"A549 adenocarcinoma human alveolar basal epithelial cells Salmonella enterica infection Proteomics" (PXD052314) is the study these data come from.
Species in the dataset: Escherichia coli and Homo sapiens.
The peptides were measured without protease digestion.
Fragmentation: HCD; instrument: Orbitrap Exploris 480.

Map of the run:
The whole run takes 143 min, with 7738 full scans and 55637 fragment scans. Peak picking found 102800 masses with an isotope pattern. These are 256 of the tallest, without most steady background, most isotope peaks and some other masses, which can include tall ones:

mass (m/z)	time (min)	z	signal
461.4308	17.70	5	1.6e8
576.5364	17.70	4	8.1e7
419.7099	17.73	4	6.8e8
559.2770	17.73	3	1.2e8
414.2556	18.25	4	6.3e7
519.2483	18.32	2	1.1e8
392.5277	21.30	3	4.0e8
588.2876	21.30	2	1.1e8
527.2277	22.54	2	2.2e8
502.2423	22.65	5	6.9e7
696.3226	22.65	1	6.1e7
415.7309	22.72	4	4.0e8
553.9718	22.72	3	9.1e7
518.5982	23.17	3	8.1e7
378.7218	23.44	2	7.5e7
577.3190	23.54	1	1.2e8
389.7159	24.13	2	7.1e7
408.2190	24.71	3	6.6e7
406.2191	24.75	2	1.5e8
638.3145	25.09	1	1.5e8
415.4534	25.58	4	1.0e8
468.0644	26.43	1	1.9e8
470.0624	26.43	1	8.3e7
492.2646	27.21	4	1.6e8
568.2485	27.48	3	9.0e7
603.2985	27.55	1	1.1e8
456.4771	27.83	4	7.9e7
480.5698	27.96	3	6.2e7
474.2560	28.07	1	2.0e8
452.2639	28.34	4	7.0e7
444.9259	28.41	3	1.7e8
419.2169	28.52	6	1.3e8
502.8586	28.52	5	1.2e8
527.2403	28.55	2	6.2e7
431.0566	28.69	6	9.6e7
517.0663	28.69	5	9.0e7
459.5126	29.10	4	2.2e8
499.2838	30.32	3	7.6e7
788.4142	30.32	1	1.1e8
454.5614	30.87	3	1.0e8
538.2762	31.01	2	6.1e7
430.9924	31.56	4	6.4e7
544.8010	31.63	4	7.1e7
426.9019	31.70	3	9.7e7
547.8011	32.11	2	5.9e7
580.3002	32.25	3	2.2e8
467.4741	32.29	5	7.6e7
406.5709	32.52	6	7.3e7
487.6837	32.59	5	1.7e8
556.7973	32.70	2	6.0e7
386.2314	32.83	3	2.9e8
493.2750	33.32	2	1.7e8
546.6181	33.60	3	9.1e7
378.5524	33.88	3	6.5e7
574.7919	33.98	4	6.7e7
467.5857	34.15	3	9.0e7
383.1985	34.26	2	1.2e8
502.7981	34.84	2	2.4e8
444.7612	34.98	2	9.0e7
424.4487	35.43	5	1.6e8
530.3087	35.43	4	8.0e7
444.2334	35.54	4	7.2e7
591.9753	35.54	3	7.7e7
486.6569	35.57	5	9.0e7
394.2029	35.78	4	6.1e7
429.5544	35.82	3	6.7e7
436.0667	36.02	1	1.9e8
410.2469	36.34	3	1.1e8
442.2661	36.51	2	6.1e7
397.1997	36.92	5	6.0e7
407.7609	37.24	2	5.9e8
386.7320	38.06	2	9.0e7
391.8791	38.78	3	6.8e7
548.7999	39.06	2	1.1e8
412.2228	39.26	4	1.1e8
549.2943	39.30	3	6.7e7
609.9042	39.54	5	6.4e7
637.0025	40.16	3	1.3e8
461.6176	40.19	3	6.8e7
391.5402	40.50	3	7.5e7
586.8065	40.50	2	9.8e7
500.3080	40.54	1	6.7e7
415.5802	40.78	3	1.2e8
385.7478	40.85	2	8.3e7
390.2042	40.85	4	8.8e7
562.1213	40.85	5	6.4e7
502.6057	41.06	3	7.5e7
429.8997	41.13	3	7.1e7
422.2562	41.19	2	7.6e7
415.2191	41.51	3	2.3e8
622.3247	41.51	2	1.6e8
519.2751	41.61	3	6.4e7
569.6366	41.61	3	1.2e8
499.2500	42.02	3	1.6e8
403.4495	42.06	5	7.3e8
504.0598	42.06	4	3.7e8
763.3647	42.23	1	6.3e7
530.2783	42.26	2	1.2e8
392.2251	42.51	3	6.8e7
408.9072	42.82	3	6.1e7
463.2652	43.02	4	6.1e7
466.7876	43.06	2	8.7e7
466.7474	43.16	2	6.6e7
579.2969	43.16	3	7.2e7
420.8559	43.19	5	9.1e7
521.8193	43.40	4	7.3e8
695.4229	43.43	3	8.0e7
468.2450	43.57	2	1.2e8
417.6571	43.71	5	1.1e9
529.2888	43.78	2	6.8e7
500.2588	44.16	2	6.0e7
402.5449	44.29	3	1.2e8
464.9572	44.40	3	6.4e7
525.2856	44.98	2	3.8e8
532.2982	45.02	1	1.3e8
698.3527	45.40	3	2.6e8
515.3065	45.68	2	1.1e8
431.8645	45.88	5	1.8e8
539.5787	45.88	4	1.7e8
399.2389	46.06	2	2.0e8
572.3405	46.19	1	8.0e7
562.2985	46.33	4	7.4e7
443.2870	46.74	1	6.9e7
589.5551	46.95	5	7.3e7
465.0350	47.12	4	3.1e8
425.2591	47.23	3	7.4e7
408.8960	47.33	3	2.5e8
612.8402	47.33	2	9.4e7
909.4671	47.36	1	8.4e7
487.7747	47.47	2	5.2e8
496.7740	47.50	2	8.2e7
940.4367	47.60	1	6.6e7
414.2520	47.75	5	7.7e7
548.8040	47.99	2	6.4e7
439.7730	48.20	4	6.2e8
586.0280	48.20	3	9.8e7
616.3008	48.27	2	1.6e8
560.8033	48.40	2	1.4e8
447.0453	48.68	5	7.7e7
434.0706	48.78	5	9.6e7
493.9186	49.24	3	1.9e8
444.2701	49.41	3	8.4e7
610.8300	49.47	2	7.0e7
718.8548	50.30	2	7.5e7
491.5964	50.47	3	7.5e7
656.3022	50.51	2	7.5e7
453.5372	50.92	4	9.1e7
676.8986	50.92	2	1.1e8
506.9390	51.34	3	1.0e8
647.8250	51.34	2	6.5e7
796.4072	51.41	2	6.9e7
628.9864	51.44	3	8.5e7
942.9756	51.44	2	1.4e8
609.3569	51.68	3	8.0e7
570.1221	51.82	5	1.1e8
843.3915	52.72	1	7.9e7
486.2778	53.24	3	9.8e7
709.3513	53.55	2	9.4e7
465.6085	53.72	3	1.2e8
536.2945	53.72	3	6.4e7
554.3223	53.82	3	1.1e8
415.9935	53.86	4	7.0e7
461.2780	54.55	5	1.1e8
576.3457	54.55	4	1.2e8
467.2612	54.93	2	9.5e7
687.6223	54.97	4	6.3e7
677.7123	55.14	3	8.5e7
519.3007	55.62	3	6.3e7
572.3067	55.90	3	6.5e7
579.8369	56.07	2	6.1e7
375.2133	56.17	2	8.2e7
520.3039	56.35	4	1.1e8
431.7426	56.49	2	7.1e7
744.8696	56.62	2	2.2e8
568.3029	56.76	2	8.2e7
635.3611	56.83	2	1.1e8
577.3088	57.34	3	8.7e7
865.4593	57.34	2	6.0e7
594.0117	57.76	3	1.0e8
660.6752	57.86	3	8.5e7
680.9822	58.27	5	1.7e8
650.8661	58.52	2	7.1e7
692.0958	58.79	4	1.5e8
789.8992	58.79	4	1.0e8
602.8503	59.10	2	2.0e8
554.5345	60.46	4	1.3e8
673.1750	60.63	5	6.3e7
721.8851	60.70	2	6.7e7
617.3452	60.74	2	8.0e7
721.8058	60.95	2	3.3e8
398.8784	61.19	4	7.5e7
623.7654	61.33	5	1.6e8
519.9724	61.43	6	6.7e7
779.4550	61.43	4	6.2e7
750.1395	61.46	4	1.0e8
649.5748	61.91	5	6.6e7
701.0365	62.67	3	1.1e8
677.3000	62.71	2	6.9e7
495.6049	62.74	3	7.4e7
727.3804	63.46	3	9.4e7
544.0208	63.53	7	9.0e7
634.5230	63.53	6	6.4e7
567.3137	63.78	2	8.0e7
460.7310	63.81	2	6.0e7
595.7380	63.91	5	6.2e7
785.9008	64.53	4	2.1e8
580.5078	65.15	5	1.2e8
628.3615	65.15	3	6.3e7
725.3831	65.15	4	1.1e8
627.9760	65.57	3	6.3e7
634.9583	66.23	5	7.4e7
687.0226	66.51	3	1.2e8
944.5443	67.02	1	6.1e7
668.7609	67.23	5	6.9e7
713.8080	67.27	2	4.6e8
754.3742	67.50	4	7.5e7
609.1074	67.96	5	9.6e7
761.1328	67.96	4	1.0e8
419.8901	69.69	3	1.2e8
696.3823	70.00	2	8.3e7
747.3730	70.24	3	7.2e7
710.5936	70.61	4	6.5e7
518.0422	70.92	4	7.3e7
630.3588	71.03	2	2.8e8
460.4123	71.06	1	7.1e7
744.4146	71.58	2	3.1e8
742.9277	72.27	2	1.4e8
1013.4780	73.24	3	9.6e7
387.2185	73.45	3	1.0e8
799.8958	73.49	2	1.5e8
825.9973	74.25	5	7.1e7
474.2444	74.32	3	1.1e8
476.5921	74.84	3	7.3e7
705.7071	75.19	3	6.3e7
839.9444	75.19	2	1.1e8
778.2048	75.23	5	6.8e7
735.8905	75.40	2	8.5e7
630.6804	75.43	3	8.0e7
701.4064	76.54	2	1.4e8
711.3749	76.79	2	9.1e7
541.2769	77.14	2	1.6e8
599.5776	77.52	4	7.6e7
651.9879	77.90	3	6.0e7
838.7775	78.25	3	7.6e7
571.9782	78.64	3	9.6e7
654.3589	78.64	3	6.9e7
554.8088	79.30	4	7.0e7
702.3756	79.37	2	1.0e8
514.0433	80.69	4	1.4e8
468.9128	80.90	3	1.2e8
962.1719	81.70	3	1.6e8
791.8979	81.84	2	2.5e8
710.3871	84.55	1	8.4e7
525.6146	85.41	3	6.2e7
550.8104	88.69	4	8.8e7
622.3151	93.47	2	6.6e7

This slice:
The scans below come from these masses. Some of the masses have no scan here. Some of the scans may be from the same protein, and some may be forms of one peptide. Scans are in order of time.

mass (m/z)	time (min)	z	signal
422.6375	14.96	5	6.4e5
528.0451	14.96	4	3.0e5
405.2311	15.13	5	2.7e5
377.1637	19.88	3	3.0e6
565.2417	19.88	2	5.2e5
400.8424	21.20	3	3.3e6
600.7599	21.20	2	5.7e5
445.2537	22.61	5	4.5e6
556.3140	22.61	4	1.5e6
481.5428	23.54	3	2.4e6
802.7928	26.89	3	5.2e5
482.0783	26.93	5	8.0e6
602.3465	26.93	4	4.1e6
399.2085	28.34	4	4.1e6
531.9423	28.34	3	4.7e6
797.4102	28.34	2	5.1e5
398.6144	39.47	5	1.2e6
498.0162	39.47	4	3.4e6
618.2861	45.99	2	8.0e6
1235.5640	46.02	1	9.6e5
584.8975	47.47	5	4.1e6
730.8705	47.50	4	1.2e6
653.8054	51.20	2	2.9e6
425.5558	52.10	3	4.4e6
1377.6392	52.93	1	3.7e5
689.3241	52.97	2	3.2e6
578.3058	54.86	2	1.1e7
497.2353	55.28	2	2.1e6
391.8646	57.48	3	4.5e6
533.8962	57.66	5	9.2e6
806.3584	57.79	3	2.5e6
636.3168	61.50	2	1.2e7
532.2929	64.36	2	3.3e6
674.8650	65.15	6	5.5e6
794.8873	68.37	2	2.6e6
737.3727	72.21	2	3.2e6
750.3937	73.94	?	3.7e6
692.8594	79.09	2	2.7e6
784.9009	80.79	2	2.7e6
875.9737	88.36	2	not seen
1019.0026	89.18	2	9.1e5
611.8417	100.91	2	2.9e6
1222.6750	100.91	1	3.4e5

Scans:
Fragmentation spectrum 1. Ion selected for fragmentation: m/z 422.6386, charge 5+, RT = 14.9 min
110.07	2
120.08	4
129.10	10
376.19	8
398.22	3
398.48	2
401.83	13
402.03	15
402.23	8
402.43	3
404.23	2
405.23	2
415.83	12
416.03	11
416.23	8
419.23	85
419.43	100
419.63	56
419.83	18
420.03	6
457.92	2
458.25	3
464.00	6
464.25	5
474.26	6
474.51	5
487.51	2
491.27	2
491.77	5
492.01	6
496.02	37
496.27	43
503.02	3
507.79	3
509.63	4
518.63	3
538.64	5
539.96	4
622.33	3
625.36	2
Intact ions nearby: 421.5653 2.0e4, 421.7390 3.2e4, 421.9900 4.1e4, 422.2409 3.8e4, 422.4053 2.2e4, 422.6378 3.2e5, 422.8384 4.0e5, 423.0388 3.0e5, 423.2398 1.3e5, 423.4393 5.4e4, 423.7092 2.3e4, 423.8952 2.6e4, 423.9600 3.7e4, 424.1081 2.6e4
Fragment assignments:
376.19: y3
622.33: y5
507.79: y8 2+
129.10: b2 2+
419.23: precursor-NH3 5+
110.07: imm. H
120.08: imm. F
419.43: precursor-NH3 5+ 13C
419.63: precursor-NH3 5+ 13C2
419.83: precursor-NH3 5+ 13C3
Assignment: KKYRREAYHRVFVNRS (good)

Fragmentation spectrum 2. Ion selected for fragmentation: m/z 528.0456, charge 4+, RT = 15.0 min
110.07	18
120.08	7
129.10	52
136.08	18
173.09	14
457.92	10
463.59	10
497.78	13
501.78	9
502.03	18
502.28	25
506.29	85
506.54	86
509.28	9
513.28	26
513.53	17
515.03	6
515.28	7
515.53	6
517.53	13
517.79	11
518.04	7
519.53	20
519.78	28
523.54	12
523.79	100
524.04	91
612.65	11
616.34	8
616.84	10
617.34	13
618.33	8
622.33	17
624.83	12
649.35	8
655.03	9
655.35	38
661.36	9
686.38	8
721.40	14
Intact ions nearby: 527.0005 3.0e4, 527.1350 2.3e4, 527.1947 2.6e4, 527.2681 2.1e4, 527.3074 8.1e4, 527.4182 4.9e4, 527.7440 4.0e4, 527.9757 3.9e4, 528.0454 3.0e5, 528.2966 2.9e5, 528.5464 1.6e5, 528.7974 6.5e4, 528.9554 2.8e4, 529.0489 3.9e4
Fragment assignments:
622.33: y5
721.40: y6
624.83: y10 2+
618.33: y14 3+
129.10: b2 2+
616.84: b9 2+
463.59: b10 3+
686.38: b10-NH3 2+
523.54: precursor-H2O 4+
523.79: precursor-NH3 4+
110.07: imm. H
120.08: imm. F
136.08: imm. Y
524.04: precursor-NH3 4+ 13C
617.34: b9 2+ 13C
Assignment: KKYRREAYHRVFVNRS (good)

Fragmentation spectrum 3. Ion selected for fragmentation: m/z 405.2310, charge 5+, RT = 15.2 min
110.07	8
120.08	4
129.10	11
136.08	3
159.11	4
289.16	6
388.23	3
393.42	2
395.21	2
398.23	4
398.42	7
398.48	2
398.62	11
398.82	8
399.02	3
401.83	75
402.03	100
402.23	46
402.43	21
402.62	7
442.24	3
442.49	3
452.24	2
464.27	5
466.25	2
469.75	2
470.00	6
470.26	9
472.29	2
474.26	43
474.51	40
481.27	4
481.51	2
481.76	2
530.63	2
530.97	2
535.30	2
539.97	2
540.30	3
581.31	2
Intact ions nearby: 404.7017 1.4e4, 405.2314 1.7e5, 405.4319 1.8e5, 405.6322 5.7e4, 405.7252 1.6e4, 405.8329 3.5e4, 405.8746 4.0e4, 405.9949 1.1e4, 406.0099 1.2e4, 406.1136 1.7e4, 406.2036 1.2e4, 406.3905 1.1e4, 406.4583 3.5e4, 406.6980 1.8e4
Compared with scan 2, this peptide measures about 87.03 Da lighter. The peaks in common include that scan's b2 2+. Moved by the same mass, divided by the ion's charge: that scan's y5 to 535.30 (y4 here), y10 2+ to 581.31 (y9 2+ here).
Fragment assignments:
289.16: y2
388.23: y3
535.30: y4
464.27: y7 2+
581.31: y9 2+
129.10: b2 2+
401.83: precursor-NH3 5+
540.30: internal HRVF
110.07: imm. H
120.08: imm. F
136.08: imm. Y
402.03: precursor-NH3 5+ 13C
402.23: precursor-NH3 5+ 13C2
402.43: precursor-NH3 5+ 13C3
Assignment: KKYRREAYHRVFVNR (good)

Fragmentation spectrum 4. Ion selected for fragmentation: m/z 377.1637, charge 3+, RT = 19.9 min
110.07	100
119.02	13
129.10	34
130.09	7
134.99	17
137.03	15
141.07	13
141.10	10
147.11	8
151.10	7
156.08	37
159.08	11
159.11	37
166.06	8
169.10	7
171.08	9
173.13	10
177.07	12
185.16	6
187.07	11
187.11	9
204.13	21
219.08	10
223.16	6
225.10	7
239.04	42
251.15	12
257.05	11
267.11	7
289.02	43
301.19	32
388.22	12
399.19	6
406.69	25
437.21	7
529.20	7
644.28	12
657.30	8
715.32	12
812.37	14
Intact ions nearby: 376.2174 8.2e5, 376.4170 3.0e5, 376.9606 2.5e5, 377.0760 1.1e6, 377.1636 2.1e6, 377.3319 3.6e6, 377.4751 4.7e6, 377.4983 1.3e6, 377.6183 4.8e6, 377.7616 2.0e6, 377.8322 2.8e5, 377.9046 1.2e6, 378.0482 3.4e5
Fragment assignments:
156.08: y1
399.19: y3
644.28: y5
715.32: y6
812.37: y7
406.69: y7 2+
187.07: b2
159.08: a2
657.30: internal PANMDK
110.07: imm. H
Assignment: ADMPANMDKH (firm)

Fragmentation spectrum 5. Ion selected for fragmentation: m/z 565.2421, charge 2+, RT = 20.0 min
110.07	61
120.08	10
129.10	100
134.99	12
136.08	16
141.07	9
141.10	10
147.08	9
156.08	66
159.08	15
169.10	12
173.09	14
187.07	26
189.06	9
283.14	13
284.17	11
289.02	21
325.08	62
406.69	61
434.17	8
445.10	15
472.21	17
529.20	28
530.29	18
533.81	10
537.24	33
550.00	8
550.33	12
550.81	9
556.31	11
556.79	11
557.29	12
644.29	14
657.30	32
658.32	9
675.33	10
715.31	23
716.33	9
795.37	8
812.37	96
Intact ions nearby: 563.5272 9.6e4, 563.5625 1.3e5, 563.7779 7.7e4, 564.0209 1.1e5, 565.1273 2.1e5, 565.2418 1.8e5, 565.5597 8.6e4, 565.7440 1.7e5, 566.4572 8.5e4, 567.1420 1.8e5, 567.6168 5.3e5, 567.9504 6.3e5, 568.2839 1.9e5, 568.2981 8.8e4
The same neutral mass as scan 4, at another charge and at about the same time. Shared peaks include that scan's b2, y1, y5, y6, y7 and y7 2+.
Fragment assignments:
156.08: y1
284.17: y2
644.29: y5
715.31: y6
812.37: y7
406.69: y7 2+
472.21: y8 2+
187.07: b2
159.08: a2
141.10: internal PA-CO
169.10: internal PA
283.14: internal PAN
657.30: internal PANMDK
110.07: imm. H
Assignment: ADMPANMDKH (firm)

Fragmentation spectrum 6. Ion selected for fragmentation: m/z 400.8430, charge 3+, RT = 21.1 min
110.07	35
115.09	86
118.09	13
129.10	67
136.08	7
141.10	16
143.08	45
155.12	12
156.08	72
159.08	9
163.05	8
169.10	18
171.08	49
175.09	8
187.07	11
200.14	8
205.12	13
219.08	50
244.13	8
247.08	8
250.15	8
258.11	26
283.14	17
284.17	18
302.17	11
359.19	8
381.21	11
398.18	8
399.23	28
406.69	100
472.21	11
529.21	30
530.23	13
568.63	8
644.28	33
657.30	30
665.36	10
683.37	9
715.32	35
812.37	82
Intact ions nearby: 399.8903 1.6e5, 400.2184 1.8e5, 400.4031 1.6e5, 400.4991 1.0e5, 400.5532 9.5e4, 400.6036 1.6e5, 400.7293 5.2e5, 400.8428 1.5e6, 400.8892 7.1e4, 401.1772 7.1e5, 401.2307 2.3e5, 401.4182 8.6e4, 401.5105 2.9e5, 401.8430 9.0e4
Against scan 5, this peptide measures about 71.04 Da heavier. Recurring here: that scan's y1, y2, y5, y6, y7, y7 2+ and y8 2+. Moved by the same mass: that scan's b2 to 258.11 (b3 here).
Fragment assignments:
156.08: y1
284.17: y2
644.28: y5
715.32: y6
812.37: y7
406.69: y7 2+
472.21: y8 2+
143.08: b2
258.11: b3
398.18: y7-NH3 2+
115.09: a2
141.10: internal PA-CO
159.08: internal AD-CO
169.10: internal PA
187.07: internal AD
219.08: internal DM-CO
244.13: internal DK
247.08: internal DM
283.14: internal PAN
529.21: internal PANMD
657.30: internal PANMDK
110.07: imm. H
Assignment: AADMPANMDKH (firm)

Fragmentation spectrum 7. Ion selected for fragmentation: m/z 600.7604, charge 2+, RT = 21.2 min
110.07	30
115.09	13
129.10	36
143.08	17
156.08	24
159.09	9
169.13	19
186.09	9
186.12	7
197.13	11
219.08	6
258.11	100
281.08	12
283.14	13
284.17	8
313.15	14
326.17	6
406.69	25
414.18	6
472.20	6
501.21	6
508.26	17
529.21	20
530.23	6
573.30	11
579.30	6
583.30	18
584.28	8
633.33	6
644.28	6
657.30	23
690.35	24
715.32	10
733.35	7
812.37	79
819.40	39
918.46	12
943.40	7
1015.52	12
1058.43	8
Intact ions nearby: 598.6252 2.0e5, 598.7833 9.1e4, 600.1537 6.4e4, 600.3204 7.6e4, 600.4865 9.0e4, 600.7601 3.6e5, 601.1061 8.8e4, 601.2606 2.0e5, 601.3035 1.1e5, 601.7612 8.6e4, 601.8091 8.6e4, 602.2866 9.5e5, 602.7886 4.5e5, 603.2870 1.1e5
Same neutral mass as scan 6, at another charge and at about the same time. The peaks in common include that scan's b2, b3, y1, y2, y5, y6, y7 and y7 2+.
Fragment assignments:
156.08: y1
284.17: y2
644.28: y5
715.32: y6
812.37: y7
406.69: y7 2+
943.40: y8
1058.43: y9
143.08: b2
258.11: b3
115.09: a2
186.09: internal AN
283.14: internal PAN
414.18: internal MPAN
529.21: internal PANMD
657.30: internal PANMDK
110.07: imm. H
Assignment: AADMPANMDKH (firm)

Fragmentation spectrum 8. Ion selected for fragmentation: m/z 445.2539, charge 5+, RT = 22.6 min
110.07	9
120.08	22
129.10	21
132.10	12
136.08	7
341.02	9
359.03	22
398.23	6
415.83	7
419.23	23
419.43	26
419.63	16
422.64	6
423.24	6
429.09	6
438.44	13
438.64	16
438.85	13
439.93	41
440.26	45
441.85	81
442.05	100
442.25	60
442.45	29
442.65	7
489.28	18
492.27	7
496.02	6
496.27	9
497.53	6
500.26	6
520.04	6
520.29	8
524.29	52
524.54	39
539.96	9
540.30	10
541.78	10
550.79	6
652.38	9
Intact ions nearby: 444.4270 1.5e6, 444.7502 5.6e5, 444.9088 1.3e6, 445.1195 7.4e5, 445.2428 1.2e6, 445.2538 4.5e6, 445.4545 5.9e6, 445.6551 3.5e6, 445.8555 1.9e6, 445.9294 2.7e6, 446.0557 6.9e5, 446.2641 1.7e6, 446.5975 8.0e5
Fragment assignments:
132.10: y1
489.28: y4
129.10: b2 2+
441.85: precursor-NH3 5+
442.25: internal RRE
110.07: imm. H
120.08: imm. F
136.08: imm. Y
442.05: precursor-NH3 5+ 13C
Assignment: KKYRREAYHRVFVNRSL (tentative)

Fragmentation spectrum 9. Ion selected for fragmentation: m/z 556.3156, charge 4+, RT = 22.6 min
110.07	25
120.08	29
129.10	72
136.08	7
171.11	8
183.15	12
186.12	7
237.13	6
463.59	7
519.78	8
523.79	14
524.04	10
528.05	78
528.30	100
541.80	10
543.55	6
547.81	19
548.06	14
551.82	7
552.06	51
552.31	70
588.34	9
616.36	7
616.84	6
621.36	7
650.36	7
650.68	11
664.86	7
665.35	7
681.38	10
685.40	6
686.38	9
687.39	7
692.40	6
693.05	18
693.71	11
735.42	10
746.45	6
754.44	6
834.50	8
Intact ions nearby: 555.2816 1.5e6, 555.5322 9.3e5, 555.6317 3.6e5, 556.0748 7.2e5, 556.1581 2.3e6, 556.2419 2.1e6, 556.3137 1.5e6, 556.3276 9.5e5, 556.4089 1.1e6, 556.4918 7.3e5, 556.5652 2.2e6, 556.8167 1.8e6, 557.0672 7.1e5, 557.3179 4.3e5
Relative to scan 2, the neutral mass is about 113.08 Da heavier. Shared peaks include that scan's b2 2+, b9 2+ and b10 3+. Shifted by that mass, divided by the ion's charge: scan 2's y5 to 735.42 (y6 here), y10 2+ to 681.38 (y11 2+ here).
Fragment assignments:
588.34: y5
735.42: y6
834.50: y7
681.38: y11 2+
129.10: b2 2+
616.84: b9 2+
463.59: b10 3+
686.38: b10-NH3 2+
551.82: precursor-H2O 4+
552.06: precursor-NH3 4+
110.07: imm. H
120.08: imm. F
136.08: imm. Y
552.31: precursor-NH3 4+ 13C
Assignment: KKYRREAYHRVFVNRSL (good)

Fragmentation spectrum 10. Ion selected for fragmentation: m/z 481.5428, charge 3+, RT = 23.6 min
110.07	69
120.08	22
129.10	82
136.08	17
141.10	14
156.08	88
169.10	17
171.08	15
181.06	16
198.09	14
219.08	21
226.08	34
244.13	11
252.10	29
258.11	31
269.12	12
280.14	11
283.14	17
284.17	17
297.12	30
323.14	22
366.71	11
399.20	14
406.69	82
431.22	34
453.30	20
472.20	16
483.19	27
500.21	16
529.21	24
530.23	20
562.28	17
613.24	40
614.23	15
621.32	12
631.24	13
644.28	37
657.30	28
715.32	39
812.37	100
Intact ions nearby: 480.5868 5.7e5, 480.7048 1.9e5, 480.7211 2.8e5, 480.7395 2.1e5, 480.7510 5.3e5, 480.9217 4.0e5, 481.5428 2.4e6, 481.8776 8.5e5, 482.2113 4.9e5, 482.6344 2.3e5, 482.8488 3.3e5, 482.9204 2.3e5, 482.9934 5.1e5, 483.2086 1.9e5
Relative to scan 6, the neutral mass is about 242.10 Da heavier. Recurring here: scan 6's y1, y2, y5, y6, y7, y7 2+ and y8 2+. Shifted by that mass: that scan's b3 to 500.21 (b5 here).
Fragment assignments:
156.08: y1
284.17: y2
399.20: y3
644.28: y5
715.32: y6
812.37: y7
406.69: y7 2+
472.20: y8 2+
500.21: b5
631.24: b6
226.08: b2-NH3
297.12: b3-NH3
483.19: b5-NH3
613.24: b6-H2O
614.23: b6-NH3
141.10: internal PA-CO
169.10: internal PA
244.13: internal DK
258.11: internal AAD
283.14: internal PAN
529.21: internal PANMD
657.30: internal PANMDK
110.07: imm. H
Assignment: QNAADMPANMDKH (firm)

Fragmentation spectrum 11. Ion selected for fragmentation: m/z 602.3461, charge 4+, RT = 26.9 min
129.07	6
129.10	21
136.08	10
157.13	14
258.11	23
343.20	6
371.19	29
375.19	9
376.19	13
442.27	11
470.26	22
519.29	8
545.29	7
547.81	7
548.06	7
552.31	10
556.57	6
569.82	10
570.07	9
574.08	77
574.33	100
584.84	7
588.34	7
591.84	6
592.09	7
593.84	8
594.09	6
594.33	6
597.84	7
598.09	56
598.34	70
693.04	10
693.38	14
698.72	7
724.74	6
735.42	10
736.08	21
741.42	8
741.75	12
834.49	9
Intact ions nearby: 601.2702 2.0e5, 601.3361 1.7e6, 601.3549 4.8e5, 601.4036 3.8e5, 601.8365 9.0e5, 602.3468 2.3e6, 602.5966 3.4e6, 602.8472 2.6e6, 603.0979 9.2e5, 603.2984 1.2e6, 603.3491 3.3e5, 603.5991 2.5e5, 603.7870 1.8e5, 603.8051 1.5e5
Against scan 9, the neutral mass is about 184.12 Da heavier. The peaks in common include that scan's y5, y6 and y7.
Fragment assignments:
588.34: y5
735.42: y6
834.49: y7
698.72: y16 3+
741.42: y17 3+
157.13: a2
597.84: precursor-H2O 4+
598.09: precursor-NH3 4+
136.08: imm. Y
598.34: precursor-NH3 4+ 13C
741.75: y17 3+ 13C
Assignment: ALKKYRREAYHRVFVNRSL (good)

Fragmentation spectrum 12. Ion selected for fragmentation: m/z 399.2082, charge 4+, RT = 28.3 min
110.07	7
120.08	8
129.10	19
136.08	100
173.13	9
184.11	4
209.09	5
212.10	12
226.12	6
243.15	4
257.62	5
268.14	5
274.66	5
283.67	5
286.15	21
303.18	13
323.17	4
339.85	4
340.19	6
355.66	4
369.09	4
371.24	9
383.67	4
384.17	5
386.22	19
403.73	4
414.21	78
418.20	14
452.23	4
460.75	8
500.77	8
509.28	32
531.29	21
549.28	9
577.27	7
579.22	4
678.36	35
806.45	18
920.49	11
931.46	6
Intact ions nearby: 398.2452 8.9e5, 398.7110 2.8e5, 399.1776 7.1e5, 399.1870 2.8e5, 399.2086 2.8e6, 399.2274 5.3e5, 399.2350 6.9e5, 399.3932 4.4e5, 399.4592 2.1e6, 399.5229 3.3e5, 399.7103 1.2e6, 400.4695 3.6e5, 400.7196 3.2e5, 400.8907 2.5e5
Fragment assignments:
418.20: y3
531.29: y4
678.36: y5
806.45: y6
403.73: y6 2+
920.49: y7
460.75: y7 2+
509.28: y8 2+
339.85: y8 3+
286.15: b2
414.21: b3
577.27: b4
500.77: y8-NH3 2+
268.14: b2-H2O
386.22: a3
549.28: a4
184.11: internal PN-CO
212.10: internal PN
243.15: internal NK
120.08: imm. F
136.08: imm. Y
Assignment: REQYPNKFIQRD (firm)

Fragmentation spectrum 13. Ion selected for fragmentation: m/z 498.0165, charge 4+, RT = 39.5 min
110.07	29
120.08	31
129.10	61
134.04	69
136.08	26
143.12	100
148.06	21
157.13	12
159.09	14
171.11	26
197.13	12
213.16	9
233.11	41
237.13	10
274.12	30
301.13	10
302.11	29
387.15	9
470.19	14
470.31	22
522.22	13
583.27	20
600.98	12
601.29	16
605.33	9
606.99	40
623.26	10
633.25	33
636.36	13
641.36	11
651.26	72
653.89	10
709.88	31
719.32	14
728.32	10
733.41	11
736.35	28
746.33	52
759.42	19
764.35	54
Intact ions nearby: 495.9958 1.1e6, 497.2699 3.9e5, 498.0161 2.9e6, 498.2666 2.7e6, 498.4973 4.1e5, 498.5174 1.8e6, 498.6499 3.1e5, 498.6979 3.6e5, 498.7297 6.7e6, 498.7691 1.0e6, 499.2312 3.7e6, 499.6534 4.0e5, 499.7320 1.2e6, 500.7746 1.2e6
Fragment assignments:
148.06: y1
733.41: y6
641.36: y11 2+
709.88: y12 2+
759.42: y13 2+
606.99: y15 3+
171.11: b2
143.12: a2
110.07: imm. H
136.08: imm. Y
159.09: imm. W
Assignment: AVDWVHYKGSLKEKTVE (good)

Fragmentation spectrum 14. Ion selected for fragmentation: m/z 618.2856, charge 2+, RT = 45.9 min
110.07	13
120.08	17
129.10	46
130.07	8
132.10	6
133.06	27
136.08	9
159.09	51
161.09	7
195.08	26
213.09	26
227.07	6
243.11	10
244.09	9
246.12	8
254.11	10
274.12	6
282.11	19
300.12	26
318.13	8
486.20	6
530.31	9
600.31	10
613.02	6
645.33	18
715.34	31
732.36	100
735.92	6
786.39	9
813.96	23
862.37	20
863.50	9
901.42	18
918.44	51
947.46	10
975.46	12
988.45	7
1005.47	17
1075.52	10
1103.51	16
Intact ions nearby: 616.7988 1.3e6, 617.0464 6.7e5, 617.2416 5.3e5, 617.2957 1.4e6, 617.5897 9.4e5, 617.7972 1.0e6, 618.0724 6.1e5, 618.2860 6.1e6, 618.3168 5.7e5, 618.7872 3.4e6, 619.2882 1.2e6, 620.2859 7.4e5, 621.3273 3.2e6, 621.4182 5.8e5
Fragment assignments:
133.06: y1
530.31: y4
645.33: y5
732.36: y6
918.44: y7
1005.47: y8
318.13: b3
862.37: b7
975.46: b8
1103.51: b9
243.11: y2-H2O
244.09: y2-NH3
715.34: y6-NH3
901.42: y7-NH3
988.45: y8-NH3
213.09: b2-H2O
300.12: b3-H2O
486.20: b4-H2O
947.46: a8
1075.52: a9
246.12: internal SW-CO
274.12: internal SW
159.09: imm. W
Assignment: [+42.0106]-STSWSDRLQN (firm)

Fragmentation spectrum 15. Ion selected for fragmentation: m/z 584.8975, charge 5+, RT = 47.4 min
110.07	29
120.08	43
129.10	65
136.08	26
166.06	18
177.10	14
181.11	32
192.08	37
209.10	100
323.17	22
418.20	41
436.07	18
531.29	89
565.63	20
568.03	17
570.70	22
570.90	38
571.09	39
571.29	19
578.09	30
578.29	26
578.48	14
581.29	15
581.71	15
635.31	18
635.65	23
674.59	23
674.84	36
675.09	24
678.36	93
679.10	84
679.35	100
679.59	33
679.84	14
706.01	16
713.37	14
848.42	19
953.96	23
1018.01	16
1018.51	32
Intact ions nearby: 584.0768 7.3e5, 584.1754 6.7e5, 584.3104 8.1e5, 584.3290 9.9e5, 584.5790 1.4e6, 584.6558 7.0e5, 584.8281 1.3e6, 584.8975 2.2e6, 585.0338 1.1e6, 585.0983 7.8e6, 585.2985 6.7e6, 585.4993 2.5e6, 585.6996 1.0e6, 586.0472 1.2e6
Relative to scan 12, the neutral mass is about 1326.65 Da heavier. The peaks in common include scan 12's y3, y4 and y5.
Fragment assignments:
418.20: y3
531.29: y4
678.36: y5
565.63: y13 3+
209.10: b2
635.31: b16 3+
181.11: a2
581.29: precursor-H2O 5+
110.07: imm. H
120.08: imm. F
136.08: imm. Y
635.65: b16 3+ 13C
Assignment: AHGFNFIRGPETREQYPNKFIQRD (good)

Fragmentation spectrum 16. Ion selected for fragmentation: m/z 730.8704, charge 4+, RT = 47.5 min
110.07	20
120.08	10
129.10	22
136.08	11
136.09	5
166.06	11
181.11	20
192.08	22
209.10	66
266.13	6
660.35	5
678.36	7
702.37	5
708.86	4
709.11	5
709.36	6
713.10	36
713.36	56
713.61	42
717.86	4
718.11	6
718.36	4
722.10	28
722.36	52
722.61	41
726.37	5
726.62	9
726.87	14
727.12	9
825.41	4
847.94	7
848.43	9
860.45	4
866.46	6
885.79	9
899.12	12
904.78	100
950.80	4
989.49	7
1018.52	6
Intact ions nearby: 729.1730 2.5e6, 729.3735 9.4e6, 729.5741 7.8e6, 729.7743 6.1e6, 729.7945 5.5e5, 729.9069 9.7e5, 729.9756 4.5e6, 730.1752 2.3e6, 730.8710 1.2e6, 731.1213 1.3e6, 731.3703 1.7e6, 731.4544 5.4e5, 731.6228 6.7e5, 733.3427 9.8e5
Fragment assignments:
678.36: y5
847.94: y13 2+
989.49: y16 2+
885.79: y21 3+
209.10: b2
266.13: b3
660.35: y5-H2O
181.11: a2
726.37: precursor-H2O 4+
726.62: precursor-NH3 4+
110.07: imm. H
120.08: imm. F
136.08: imm. Y
726.87: precursor-NH3 4+ 13C
727.12: precursor-NH3 4+ 13C2
848.43: y13 2+ 13C
Assignment: AHGFNFIRGPETREQYPNKFIQRD (tentative)

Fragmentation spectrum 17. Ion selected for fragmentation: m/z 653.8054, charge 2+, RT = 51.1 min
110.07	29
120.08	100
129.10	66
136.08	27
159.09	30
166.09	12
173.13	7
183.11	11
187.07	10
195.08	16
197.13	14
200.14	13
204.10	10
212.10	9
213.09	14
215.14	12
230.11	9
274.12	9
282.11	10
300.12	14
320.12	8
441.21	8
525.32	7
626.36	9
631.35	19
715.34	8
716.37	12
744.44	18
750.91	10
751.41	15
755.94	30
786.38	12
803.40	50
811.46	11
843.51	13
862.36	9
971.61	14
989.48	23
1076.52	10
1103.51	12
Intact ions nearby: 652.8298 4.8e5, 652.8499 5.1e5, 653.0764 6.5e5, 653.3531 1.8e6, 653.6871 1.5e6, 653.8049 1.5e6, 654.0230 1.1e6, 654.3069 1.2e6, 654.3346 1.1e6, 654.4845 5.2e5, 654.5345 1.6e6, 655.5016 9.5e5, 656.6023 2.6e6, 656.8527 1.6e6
Against scan 14, this peptide measures about 71.04 Da heavier. The peaks in common include that scan's b9. Shifted by that mass: scan 14's y1 to 204.10 (y2 here), y5 to 716.37 (y6 here), y6 to 803.40 (y7 here), y7 to 989.48 (y8 here), y8 to 1076.52 (y9 here).
Fragment assignments:
204.10: y2
716.37: y6
803.40: y7
989.48: y8
1076.52: y9
1103.51: b9
187.07: y2-NH3
786.38: y7-NH3
213.09: b2-H2O
300.12: b3-H2O
159.09: imm. W
Assignment: [+42.0106]-STSWSDRLQNA (firm)

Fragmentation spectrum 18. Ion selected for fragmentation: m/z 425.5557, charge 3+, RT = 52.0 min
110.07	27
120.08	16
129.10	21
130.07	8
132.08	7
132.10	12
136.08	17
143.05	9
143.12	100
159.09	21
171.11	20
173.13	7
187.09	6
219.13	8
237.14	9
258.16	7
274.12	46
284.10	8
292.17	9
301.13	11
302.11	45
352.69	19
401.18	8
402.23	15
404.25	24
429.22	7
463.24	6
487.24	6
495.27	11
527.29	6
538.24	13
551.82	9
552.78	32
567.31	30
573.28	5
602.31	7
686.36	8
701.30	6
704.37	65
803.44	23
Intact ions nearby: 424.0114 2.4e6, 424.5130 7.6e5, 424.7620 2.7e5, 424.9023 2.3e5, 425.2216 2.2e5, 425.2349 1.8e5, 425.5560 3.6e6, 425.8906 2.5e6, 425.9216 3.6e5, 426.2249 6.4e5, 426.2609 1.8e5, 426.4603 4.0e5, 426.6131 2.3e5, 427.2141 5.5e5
Against scan 13, this peptide measures about 714.39 Da lighter. Recurring here: that scan's b2. Moved by the same mass, divided by the ion's charge: that scan's y12 2+ to 352.69 (y6 2+ here), y13 2+ to 402.23 (y7 2+ here).
Fragment assignments:
132.10: y1
219.13: y2
404.25: y4
567.31: y5
704.37: y6
352.69: y6 2+
803.44: y7
402.23: y7 2+
495.27: y8 2+
552.78: y9 2+
602.31: y10 2+
171.11: b2
686.36: y6-H2O
143.12: a2
237.14: internal VH
274.12: internal DW-CO
292.17: internal YK
301.13: internal HY
302.11: internal DW
401.18: internal VDW
429.22: internal HYK
538.24: internal DWVH
110.07: imm. H
136.08: imm. Y
159.09: imm. W
Assignment: AVDWVHYKGSL (firm)

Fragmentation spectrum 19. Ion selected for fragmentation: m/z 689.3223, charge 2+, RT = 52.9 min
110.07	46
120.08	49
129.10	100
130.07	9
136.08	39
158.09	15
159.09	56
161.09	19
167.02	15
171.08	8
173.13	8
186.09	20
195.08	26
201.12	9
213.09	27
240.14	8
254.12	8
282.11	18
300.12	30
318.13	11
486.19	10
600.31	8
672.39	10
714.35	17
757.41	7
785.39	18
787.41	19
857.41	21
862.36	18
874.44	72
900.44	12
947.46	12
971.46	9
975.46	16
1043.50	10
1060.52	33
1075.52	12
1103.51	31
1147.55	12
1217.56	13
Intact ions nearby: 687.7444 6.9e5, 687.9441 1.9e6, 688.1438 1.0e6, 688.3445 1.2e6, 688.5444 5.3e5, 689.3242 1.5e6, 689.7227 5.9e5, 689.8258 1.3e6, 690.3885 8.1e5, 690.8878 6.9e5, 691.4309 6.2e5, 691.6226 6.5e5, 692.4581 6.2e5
Relative to scan 17, this peptide measures about 71.03 Da heavier. Recurring here: scan 17's b9. Moved by the same mass: that scan's y6 to 787.41 (y7 here), y7 to 874.44 (y8 here), y8 to 1060.52 (y9 here), y9 to 1147.55 (y10 here).
Fragment assignments:
161.09: y2
672.39: y6
787.41: y7
874.44: y8
1060.52: y9
1147.55: y10
318.13: b3
862.36: b7
975.46: b8
1103.51: b9
1217.56: b10
857.41: y8-NH3
1043.50: y9-NH3
213.09: b2-H2O
300.12: b3-H2O
486.19: b4-H2O
947.46: a8
1075.52: a9
158.09: internal NA-CO
186.09: internal NA
159.09: imm. W
Assignment: [+42.0106]-STSWSDRLQNAA (firm)

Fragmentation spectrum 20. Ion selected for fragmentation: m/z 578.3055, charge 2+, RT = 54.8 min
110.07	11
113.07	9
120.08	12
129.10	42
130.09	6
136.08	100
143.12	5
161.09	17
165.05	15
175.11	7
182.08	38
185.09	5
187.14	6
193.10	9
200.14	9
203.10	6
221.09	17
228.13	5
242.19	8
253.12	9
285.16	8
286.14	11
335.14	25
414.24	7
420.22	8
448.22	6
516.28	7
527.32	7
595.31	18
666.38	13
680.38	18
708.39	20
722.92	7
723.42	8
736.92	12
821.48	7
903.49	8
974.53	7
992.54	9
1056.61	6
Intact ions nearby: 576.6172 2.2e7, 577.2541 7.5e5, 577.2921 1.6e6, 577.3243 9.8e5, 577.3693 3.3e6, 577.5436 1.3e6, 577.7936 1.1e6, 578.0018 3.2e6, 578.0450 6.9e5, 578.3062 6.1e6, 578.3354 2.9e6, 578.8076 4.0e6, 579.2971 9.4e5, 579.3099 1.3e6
Fragment assignments:
182.08: y1
253.12: y2
595.31: y5
708.39: y6
821.48: y7
992.54: y9
221.09: b2
335.14: b3
448.22: b4
903.49: b8
974.53: b9
193.10: a2
420.22: a4
200.14: internal NL-CO
228.13: internal NL
242.19: internal LK
285.16: internal GNL
286.14: internal VDA
414.24: internal KVDA
136.08: imm. Y
Assignment: YGNLLKVDAY (firm)

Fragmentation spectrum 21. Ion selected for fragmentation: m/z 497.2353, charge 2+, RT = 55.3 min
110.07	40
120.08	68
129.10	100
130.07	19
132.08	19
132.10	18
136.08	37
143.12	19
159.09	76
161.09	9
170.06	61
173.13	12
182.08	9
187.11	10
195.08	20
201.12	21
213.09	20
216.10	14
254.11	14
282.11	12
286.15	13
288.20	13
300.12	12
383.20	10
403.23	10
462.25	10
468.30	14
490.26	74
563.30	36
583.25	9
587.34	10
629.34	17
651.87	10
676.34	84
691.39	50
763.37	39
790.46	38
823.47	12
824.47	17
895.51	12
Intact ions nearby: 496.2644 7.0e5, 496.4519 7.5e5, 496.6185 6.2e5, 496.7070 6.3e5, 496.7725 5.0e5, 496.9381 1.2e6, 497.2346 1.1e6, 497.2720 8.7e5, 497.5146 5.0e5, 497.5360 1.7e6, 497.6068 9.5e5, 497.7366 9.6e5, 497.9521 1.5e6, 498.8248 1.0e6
Against scan 14, the neutral mass is about 242.10 Da lighter. Moved by the same mass: scan 14's y4 to 288.20 (y2 here), y5 to 403.23 (y3 here), y6 to 490.26 (y4 here), y7 to 676.34 (y5 here), y8 to 763.37 (y6 here).
Fragment assignments:
132.10: y1
288.20: y2
403.23: y3
490.26: y4
676.34: y5
763.37: y6
213.09: b2-H2O
300.12: b3-H2O
159.09: imm. W
Assignment: [+42.0106]-STSWSDRL (firm)

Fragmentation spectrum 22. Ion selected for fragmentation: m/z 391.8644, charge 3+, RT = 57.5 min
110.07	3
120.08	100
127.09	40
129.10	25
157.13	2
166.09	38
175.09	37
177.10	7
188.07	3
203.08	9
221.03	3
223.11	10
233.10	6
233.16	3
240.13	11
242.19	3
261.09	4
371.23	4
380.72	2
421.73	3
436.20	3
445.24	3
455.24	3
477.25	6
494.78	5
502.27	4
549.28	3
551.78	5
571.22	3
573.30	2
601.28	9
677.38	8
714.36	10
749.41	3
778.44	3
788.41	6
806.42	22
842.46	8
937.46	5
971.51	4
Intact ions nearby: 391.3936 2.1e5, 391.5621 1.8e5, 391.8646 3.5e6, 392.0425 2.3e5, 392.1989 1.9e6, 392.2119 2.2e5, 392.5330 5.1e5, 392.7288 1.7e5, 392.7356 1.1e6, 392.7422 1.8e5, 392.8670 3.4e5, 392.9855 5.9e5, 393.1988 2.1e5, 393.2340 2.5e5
Fragment assignments:
166.09: y1
223.11: y2
601.28: y5
714.36: y6
842.46: y7
421.73: y7 2+
971.51: y8
551.78: y9 2+
203.08: b2
573.30: b5
477.25: y8-H2O 2+
175.09: a2
233.10: internal ME-CO
242.19: internal KI
261.09: internal ME
371.23: internal EKI
436.20: internal KCFG
502.27: internal MEKI
120.08: imm. F
Assignment: AMEKIKCFGF (firm)

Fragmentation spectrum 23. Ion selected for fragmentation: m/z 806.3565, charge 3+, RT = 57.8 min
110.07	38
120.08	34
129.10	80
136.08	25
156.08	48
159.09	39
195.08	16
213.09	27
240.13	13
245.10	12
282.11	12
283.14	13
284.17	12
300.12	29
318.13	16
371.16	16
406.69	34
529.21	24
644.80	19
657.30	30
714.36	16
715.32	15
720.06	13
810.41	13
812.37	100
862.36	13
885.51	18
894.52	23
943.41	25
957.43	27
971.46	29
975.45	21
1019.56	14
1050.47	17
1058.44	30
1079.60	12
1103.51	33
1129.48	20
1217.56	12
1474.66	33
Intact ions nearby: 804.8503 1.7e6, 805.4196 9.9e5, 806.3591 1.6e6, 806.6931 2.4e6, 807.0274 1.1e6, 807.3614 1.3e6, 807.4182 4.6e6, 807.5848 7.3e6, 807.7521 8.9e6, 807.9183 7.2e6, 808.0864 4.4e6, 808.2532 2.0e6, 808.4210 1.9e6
Compared with scan 19, this peptide measures about 1039.42 Da heavier. Recurring here: that scan's b3, b7, b8, b9 and b10.
Fragment assignments:
156.08: y1
284.17: y2
715.32: y6
812.37: y7
406.69: y7 2+
943.41: y8
1058.44: y9
1129.48: y10
957.43: y17 2+
1050.47: y18 2+
318.13: b3
862.36: b7
975.45: b8
1103.51: b9
1217.56: b10
644.80: b11 2+
1474.66: b13
213.09: b2-H2O
300.12: b3-H2O
283.14: internal PAN
529.21: internal PANMD
657.30: internal PANMDK
110.07: imm. H
159.09: imm. W
Assignment: [+42.0106]-STSWSDRLQNAADMPANMDKH (firm)

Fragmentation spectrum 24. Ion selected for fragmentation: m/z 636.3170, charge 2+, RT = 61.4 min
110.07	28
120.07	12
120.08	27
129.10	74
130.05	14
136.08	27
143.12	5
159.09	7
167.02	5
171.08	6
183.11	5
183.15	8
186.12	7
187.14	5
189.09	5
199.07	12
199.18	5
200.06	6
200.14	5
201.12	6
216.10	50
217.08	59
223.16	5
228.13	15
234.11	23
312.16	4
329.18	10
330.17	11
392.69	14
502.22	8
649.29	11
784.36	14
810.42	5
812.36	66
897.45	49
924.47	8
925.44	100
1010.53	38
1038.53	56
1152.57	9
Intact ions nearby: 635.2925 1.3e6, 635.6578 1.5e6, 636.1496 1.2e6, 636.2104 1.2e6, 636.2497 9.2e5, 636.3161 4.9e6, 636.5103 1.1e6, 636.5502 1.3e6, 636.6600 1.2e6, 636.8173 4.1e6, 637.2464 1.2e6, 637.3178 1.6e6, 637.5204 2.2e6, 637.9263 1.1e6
Fragment assignments:
120.07: y1
234.11: y2
217.08: b2
502.22: b4
649.29: b5
812.36: b6
925.44: b7
1038.53: b8
1152.57: b9
216.10: y2-H2O
329.18: y3-H2O
330.17: y3-NH3
199.07: b2-H2O
189.09: a2
784.36: a6
897.45: a7
1010.53: a8
200.14: internal LN-CO
228.13: internal LN
120.08: imm. F
136.08: imm. Y
Assignment: DTERFYILNT (firm)

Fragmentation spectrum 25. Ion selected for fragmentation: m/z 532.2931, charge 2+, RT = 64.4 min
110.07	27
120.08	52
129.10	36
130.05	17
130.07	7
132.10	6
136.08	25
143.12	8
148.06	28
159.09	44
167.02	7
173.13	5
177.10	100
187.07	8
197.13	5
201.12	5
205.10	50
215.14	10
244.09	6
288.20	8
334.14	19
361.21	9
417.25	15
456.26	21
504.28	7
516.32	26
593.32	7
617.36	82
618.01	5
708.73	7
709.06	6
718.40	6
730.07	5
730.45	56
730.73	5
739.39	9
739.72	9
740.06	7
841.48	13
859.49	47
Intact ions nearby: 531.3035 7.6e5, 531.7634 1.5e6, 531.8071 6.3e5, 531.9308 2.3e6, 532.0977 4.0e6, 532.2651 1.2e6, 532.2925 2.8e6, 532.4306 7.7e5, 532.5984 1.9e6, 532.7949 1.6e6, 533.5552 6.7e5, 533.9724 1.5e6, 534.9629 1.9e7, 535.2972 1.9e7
Fragment assignments:
132.10: y1
288.20: y2
417.25: y3
516.32: y4
617.36: y5
730.45: y6
859.49: y7
205.10: b2
334.14: b3
841.48: y7-H2O
177.10: a2
173.13: internal TV-CO
197.13: internal LT-H2O
201.12: internal TV
215.14: internal LT
120.08: imm. F
Assignment: GFELTVERL (firm)

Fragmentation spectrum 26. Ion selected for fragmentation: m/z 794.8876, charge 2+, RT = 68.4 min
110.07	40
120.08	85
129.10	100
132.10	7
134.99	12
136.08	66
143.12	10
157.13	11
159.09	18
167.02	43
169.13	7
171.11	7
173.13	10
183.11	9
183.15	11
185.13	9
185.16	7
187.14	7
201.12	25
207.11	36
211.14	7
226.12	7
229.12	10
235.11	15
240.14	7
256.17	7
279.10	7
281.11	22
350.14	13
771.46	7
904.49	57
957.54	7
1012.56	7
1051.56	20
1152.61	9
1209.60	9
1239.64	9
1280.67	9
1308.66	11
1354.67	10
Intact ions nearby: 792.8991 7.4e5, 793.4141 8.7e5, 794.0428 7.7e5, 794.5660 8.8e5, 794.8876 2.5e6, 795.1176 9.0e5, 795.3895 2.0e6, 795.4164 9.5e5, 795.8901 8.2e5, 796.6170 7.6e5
Fragment assignments:
281.11: y2
904.49: y8
1051.56: y9
1152.61: y10
1239.64: y11
1354.67: y12
235.11: b2
350.14: b3
1209.60: b11
1308.66: b12
207.11: a2
1280.67: a12
143.12: internal GL-CO
171.11: internal GL
279.10: internal YD
120.08: imm. F
136.08: imm. Y
Assignment: AYDSTFPTRGLVFD (firm)

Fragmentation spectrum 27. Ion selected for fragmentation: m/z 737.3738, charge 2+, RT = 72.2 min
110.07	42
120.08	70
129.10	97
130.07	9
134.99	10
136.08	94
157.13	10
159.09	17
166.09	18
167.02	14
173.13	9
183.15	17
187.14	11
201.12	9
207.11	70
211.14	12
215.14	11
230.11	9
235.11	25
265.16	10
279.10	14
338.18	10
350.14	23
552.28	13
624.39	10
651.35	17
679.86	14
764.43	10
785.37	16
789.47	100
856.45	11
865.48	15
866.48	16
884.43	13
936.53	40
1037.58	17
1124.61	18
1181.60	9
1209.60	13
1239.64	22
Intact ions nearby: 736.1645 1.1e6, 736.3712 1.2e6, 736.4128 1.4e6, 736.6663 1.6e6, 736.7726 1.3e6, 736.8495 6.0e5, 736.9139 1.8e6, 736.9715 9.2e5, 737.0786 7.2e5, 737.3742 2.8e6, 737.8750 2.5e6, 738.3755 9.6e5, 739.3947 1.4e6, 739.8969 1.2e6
Compared with scan 26, the neutral mass is about 115.03 Da lighter. The peaks in common include that scan's b2, b3 and b11. Moved by the same mass: scan 26's y2 to 166.09 (y1 here), y8 to 789.47 (y7 here), y9 to 936.53 (y8 here), y10 to 1037.58 (y9 here), y11 to 1124.61 (y10 here).
Fragment assignments:
166.09: y1
265.16: y2
789.47: y7
936.53: y8
1037.58: y9
1124.61: y10
1239.64: y11
235.11: b2
350.14: b3
1209.60: b11
207.11: a2
1181.60: a11
279.10: internal YD
120.08: imm. F
136.08: imm. Y
Assignment: AYDSTFPTRGLVF (firm)

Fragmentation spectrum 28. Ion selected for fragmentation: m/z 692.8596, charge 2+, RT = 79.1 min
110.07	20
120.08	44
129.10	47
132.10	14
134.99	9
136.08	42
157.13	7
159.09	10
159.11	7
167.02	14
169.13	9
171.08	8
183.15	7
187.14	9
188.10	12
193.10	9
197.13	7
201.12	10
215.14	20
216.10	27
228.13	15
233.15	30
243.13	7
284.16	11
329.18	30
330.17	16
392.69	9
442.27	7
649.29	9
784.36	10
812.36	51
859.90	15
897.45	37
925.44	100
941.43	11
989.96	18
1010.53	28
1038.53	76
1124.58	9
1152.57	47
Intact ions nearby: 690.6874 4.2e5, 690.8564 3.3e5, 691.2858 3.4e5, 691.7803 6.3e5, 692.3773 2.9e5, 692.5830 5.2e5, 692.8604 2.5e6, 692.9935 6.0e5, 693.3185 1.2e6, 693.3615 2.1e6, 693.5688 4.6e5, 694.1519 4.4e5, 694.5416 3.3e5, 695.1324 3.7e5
Compared with scan 24, the neutral mass is about 113.09 Da heavier. The peaks in common include that scan's b5, b6, b7, b8 and b9. Shifted by that mass: that scan's y1 to 233.15 (y2 here).
Fragment assignments:
132.10: y1
233.15: y2
649.29: b5
812.36: b6
925.44: b7
1038.53: b8
1152.57: b9
215.14: y2-H2O
329.18: y3-H2O
330.17: y3-NH3
442.27: y4-H2O
784.36: a6
897.45: a7
1010.53: a8
1124.58: a9
188.10: internal NT-CO
216.10: internal NT
228.13: internal LN
120.08: imm. F
136.08: imm. Y
Assignment: DTERFYILNTL (firm)

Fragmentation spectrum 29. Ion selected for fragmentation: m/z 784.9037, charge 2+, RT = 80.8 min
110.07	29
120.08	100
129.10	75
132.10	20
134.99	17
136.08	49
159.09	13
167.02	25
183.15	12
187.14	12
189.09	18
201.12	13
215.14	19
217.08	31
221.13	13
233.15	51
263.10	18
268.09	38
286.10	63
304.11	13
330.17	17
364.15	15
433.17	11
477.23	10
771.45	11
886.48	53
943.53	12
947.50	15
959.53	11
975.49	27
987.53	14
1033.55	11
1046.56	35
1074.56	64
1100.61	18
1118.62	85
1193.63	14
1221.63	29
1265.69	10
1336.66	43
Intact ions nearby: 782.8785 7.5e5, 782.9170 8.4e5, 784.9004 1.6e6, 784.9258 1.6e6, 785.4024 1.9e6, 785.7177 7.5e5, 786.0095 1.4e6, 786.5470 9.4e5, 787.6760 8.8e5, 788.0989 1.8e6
Fragment assignments:
132.10: y1
233.15: y2
1118.62: y10
1265.69: y11
304.11: b3
975.49: b9
1074.56: b10
1221.63: b11
1336.66: b12
215.14: y2-H2O
330.17: y3-H2O
477.23: y4-H2O
1100.61: y10-H2O
286.10: b3-H2O
433.17: b4-H2O
947.50: a9
1046.56: a10
1193.63: a11
189.09: internal ST
217.08: internal DT
263.10: internal FD
364.15: internal FDT
120.08: imm. F
Assignment: DSTFPTRGLVFDTL (firm)

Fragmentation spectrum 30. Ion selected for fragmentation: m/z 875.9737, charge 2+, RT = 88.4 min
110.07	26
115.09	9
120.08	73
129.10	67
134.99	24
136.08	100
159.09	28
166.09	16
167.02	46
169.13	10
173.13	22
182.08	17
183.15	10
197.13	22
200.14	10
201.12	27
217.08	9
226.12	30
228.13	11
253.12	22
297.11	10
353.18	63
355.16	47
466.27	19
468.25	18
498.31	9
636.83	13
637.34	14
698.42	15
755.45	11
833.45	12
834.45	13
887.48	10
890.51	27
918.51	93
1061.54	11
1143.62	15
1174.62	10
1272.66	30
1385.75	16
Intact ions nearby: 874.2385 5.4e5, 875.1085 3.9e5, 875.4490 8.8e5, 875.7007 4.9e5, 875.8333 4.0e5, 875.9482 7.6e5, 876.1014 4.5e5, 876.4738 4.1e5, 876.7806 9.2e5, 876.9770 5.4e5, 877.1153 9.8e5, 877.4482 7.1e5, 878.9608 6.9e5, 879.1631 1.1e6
Fragment assignments:
166.09: y1
253.12: y2
833.45: y7
498.31: b4
698.42: b6
755.45: b7
918.51: b8
1143.62: b10
1272.66: b11
636.83: b11 2+
1385.75: b12
890.51: a8
173.13: internal SI-CO
201.12: internal SI
226.12: internal PQ
355.16: internal PQE
468.25: internal PQEL
120.08: imm. F
136.08: imm. Y
637.34: b11 2+ 13C
834.45: y7 13C
Assignment: ERLVSIGYPQELLSF (firm)

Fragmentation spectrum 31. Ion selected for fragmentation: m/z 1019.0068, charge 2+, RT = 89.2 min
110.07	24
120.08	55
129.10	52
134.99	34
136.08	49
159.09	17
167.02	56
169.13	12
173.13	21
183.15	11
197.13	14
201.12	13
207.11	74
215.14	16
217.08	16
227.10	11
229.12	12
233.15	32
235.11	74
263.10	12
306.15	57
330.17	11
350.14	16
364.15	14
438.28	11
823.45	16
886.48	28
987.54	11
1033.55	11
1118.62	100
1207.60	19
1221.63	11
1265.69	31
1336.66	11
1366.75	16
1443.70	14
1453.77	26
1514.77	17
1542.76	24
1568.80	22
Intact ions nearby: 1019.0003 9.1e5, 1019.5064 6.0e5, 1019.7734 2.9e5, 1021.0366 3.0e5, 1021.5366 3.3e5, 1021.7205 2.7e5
Against scan 29, this peptide measures about 468.21 Da heavier. Recurring here: that scan's y2, y10 and y11. Moved by the same mass: scan 29's b9 to 1443.70 (b13 here), b10 to 1542.76 (b14 here).
Fragment assignments:
233.15: y2
1118.62: y10
1265.69: y11
1366.75: y12
1453.77: y13
1568.80: y14
235.11: b2
306.15: b3
1443.70: b13
1542.76: b14
215.14: y2-H2O
330.17: y3-H2O
207.11: a2
1514.77: a14
217.08: internal DT
263.10: internal FD
350.14: internal AYD
364.15: internal FDT
120.08: imm. F
136.08: imm. Y
Assignment: SFAYDSTFPTRGLVFDTL (firm)

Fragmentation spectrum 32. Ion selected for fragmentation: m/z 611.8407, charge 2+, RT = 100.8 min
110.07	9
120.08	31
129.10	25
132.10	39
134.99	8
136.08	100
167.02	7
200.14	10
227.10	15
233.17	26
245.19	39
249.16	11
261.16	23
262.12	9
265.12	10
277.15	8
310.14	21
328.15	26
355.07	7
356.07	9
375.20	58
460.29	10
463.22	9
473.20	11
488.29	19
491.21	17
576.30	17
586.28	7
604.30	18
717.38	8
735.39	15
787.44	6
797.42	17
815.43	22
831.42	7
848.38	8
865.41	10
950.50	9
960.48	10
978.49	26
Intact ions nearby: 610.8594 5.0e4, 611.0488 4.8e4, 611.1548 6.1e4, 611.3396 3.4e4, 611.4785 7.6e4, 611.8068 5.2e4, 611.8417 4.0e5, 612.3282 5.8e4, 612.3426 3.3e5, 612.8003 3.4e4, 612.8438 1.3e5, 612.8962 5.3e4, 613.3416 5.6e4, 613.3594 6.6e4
Fragment assignments:
132.10: y1
245.19: y2
735.39: y6
261.16: b2
375.20: b3
488.29: b4
815.43: b7
978.49: b8
717.38: y6-H2O
797.42: b7-H2O
960.48: b8-H2O
233.17: a2
460.29: a4
787.44: a7
950.50: a8
227.10: internal PE
249.16: internal YL-CO
262.12: internal FN
265.12: internal TY
277.15: internal YL
310.14: internal PET-H2O
328.15: internal PET
491.21: internal PETY
604.30: internal PETYL
120.08: imm. F
136.08: imm. Y
Assignment: LFNLPETYLL (firm)

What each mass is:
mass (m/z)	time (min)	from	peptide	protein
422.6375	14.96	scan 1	KKYRREAYHRVFVNRS	NT5C2
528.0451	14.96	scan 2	KKYRREAYHRVFVNRS	NT5C2
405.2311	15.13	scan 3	KKYRREAYHRVFVNR	NT5C2
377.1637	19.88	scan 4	ADMPANMDKH	NT5C2
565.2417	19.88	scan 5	ADMPANMDKH	NT5C2
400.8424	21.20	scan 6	AADMPANMDKH	NT5C2
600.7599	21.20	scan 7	AADMPANMDKH	NT5C2
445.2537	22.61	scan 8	KKYRREAYHRVFVNRSL (uncertain)	NT5C2, if the peptide is right
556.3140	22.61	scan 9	KKYRREAYHRVFVNRSL	NT5C2
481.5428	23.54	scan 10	QNAADMPANMDKH	NT5C2
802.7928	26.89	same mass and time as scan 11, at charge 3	ALKKYRREAYHRVFVNRSL	NT5C2
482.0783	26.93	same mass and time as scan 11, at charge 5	ALKKYRREAYHRVFVNRSL	NT5C2
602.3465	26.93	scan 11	ALKKYRREAYHRVFVNRSL	NT5C2
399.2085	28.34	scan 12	REQYPNKFIQRD	NT5C2
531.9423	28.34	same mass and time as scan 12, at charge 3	REQYPNKFIQRD	NT5C2
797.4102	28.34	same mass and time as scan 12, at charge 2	REQYPNKFIQRD	NT5C2
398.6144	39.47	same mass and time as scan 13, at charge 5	AVDWVHYKGSLKEKTVE	NT5C2
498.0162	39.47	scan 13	AVDWVHYKGSLKEKTVE	NT5C2
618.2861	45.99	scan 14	[+42.0106]-STSWSDRLQN	NT5C2
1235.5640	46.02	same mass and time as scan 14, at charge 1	[+42.0106]-STSWSDRLQN	NT5C2
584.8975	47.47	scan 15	AHGFNFIRGPETREQYPNKFIQRD	NT5C2
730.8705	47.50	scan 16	AHGFNFIRGPETREQYPNKFIQRD (uncertain)	NT5C2, if the peptide is right
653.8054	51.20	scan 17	[+42.0106]-STSWSDRLQNA	NT5C2
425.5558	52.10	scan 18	AVDWVHYKGSL	NT5C2
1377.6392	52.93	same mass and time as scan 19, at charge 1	[+42.0106]-STSWSDRLQNAA	NT5C2
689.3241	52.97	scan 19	[+42.0106]-STSWSDRLQNAA	NT5C2
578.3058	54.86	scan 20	YGNLLKVDAY	NT5C2
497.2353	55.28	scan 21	[+42.0106]-STSWSDRL	NT5C2
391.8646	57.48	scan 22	AMEKIKCFGF	NT5C2
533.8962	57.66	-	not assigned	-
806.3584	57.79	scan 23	[+42.0106]-STSWSDRLQNAADMPANMDKH	NT5C2
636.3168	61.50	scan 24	DTERFYILNT	NT5C2
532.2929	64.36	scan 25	GFELTVERL	NT5C2
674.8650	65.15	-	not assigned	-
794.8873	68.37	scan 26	AYDSTFPTRGLVFD	NT5C2
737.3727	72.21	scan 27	AYDSTFPTRGLVF	NT5C2
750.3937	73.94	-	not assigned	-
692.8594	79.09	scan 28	DTERFYILNTL	NT5C2
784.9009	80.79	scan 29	DSTFPTRGLVFDTL	NT5C2
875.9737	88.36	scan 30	ERLVSIGYPQELLSF	NT5C2
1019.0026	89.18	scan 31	SFAYDSTFPTRGLVFDTL	NT5C2
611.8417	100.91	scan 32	LFNLPETYLL	NT5C2
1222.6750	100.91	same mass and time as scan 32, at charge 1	LFNLPETYLL	NT5C2

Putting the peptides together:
- Scans 1, 2, 3, 4, 5, 6, 7, 9, 10, 11, 12, 13, 14, 15, 17, 18, 19, 20, 21, 22, 23, 24, 25, 26, 27, 28, 29, 30, 31 and 32: 27 peptides of Cytosolic purine 5'-nucleotidase (NT5C2, P49902). These scans cover residues 2-51, 69-115, 122-165 and 204-220 of its 561 residues. Scans 8 and 16 may belong here too.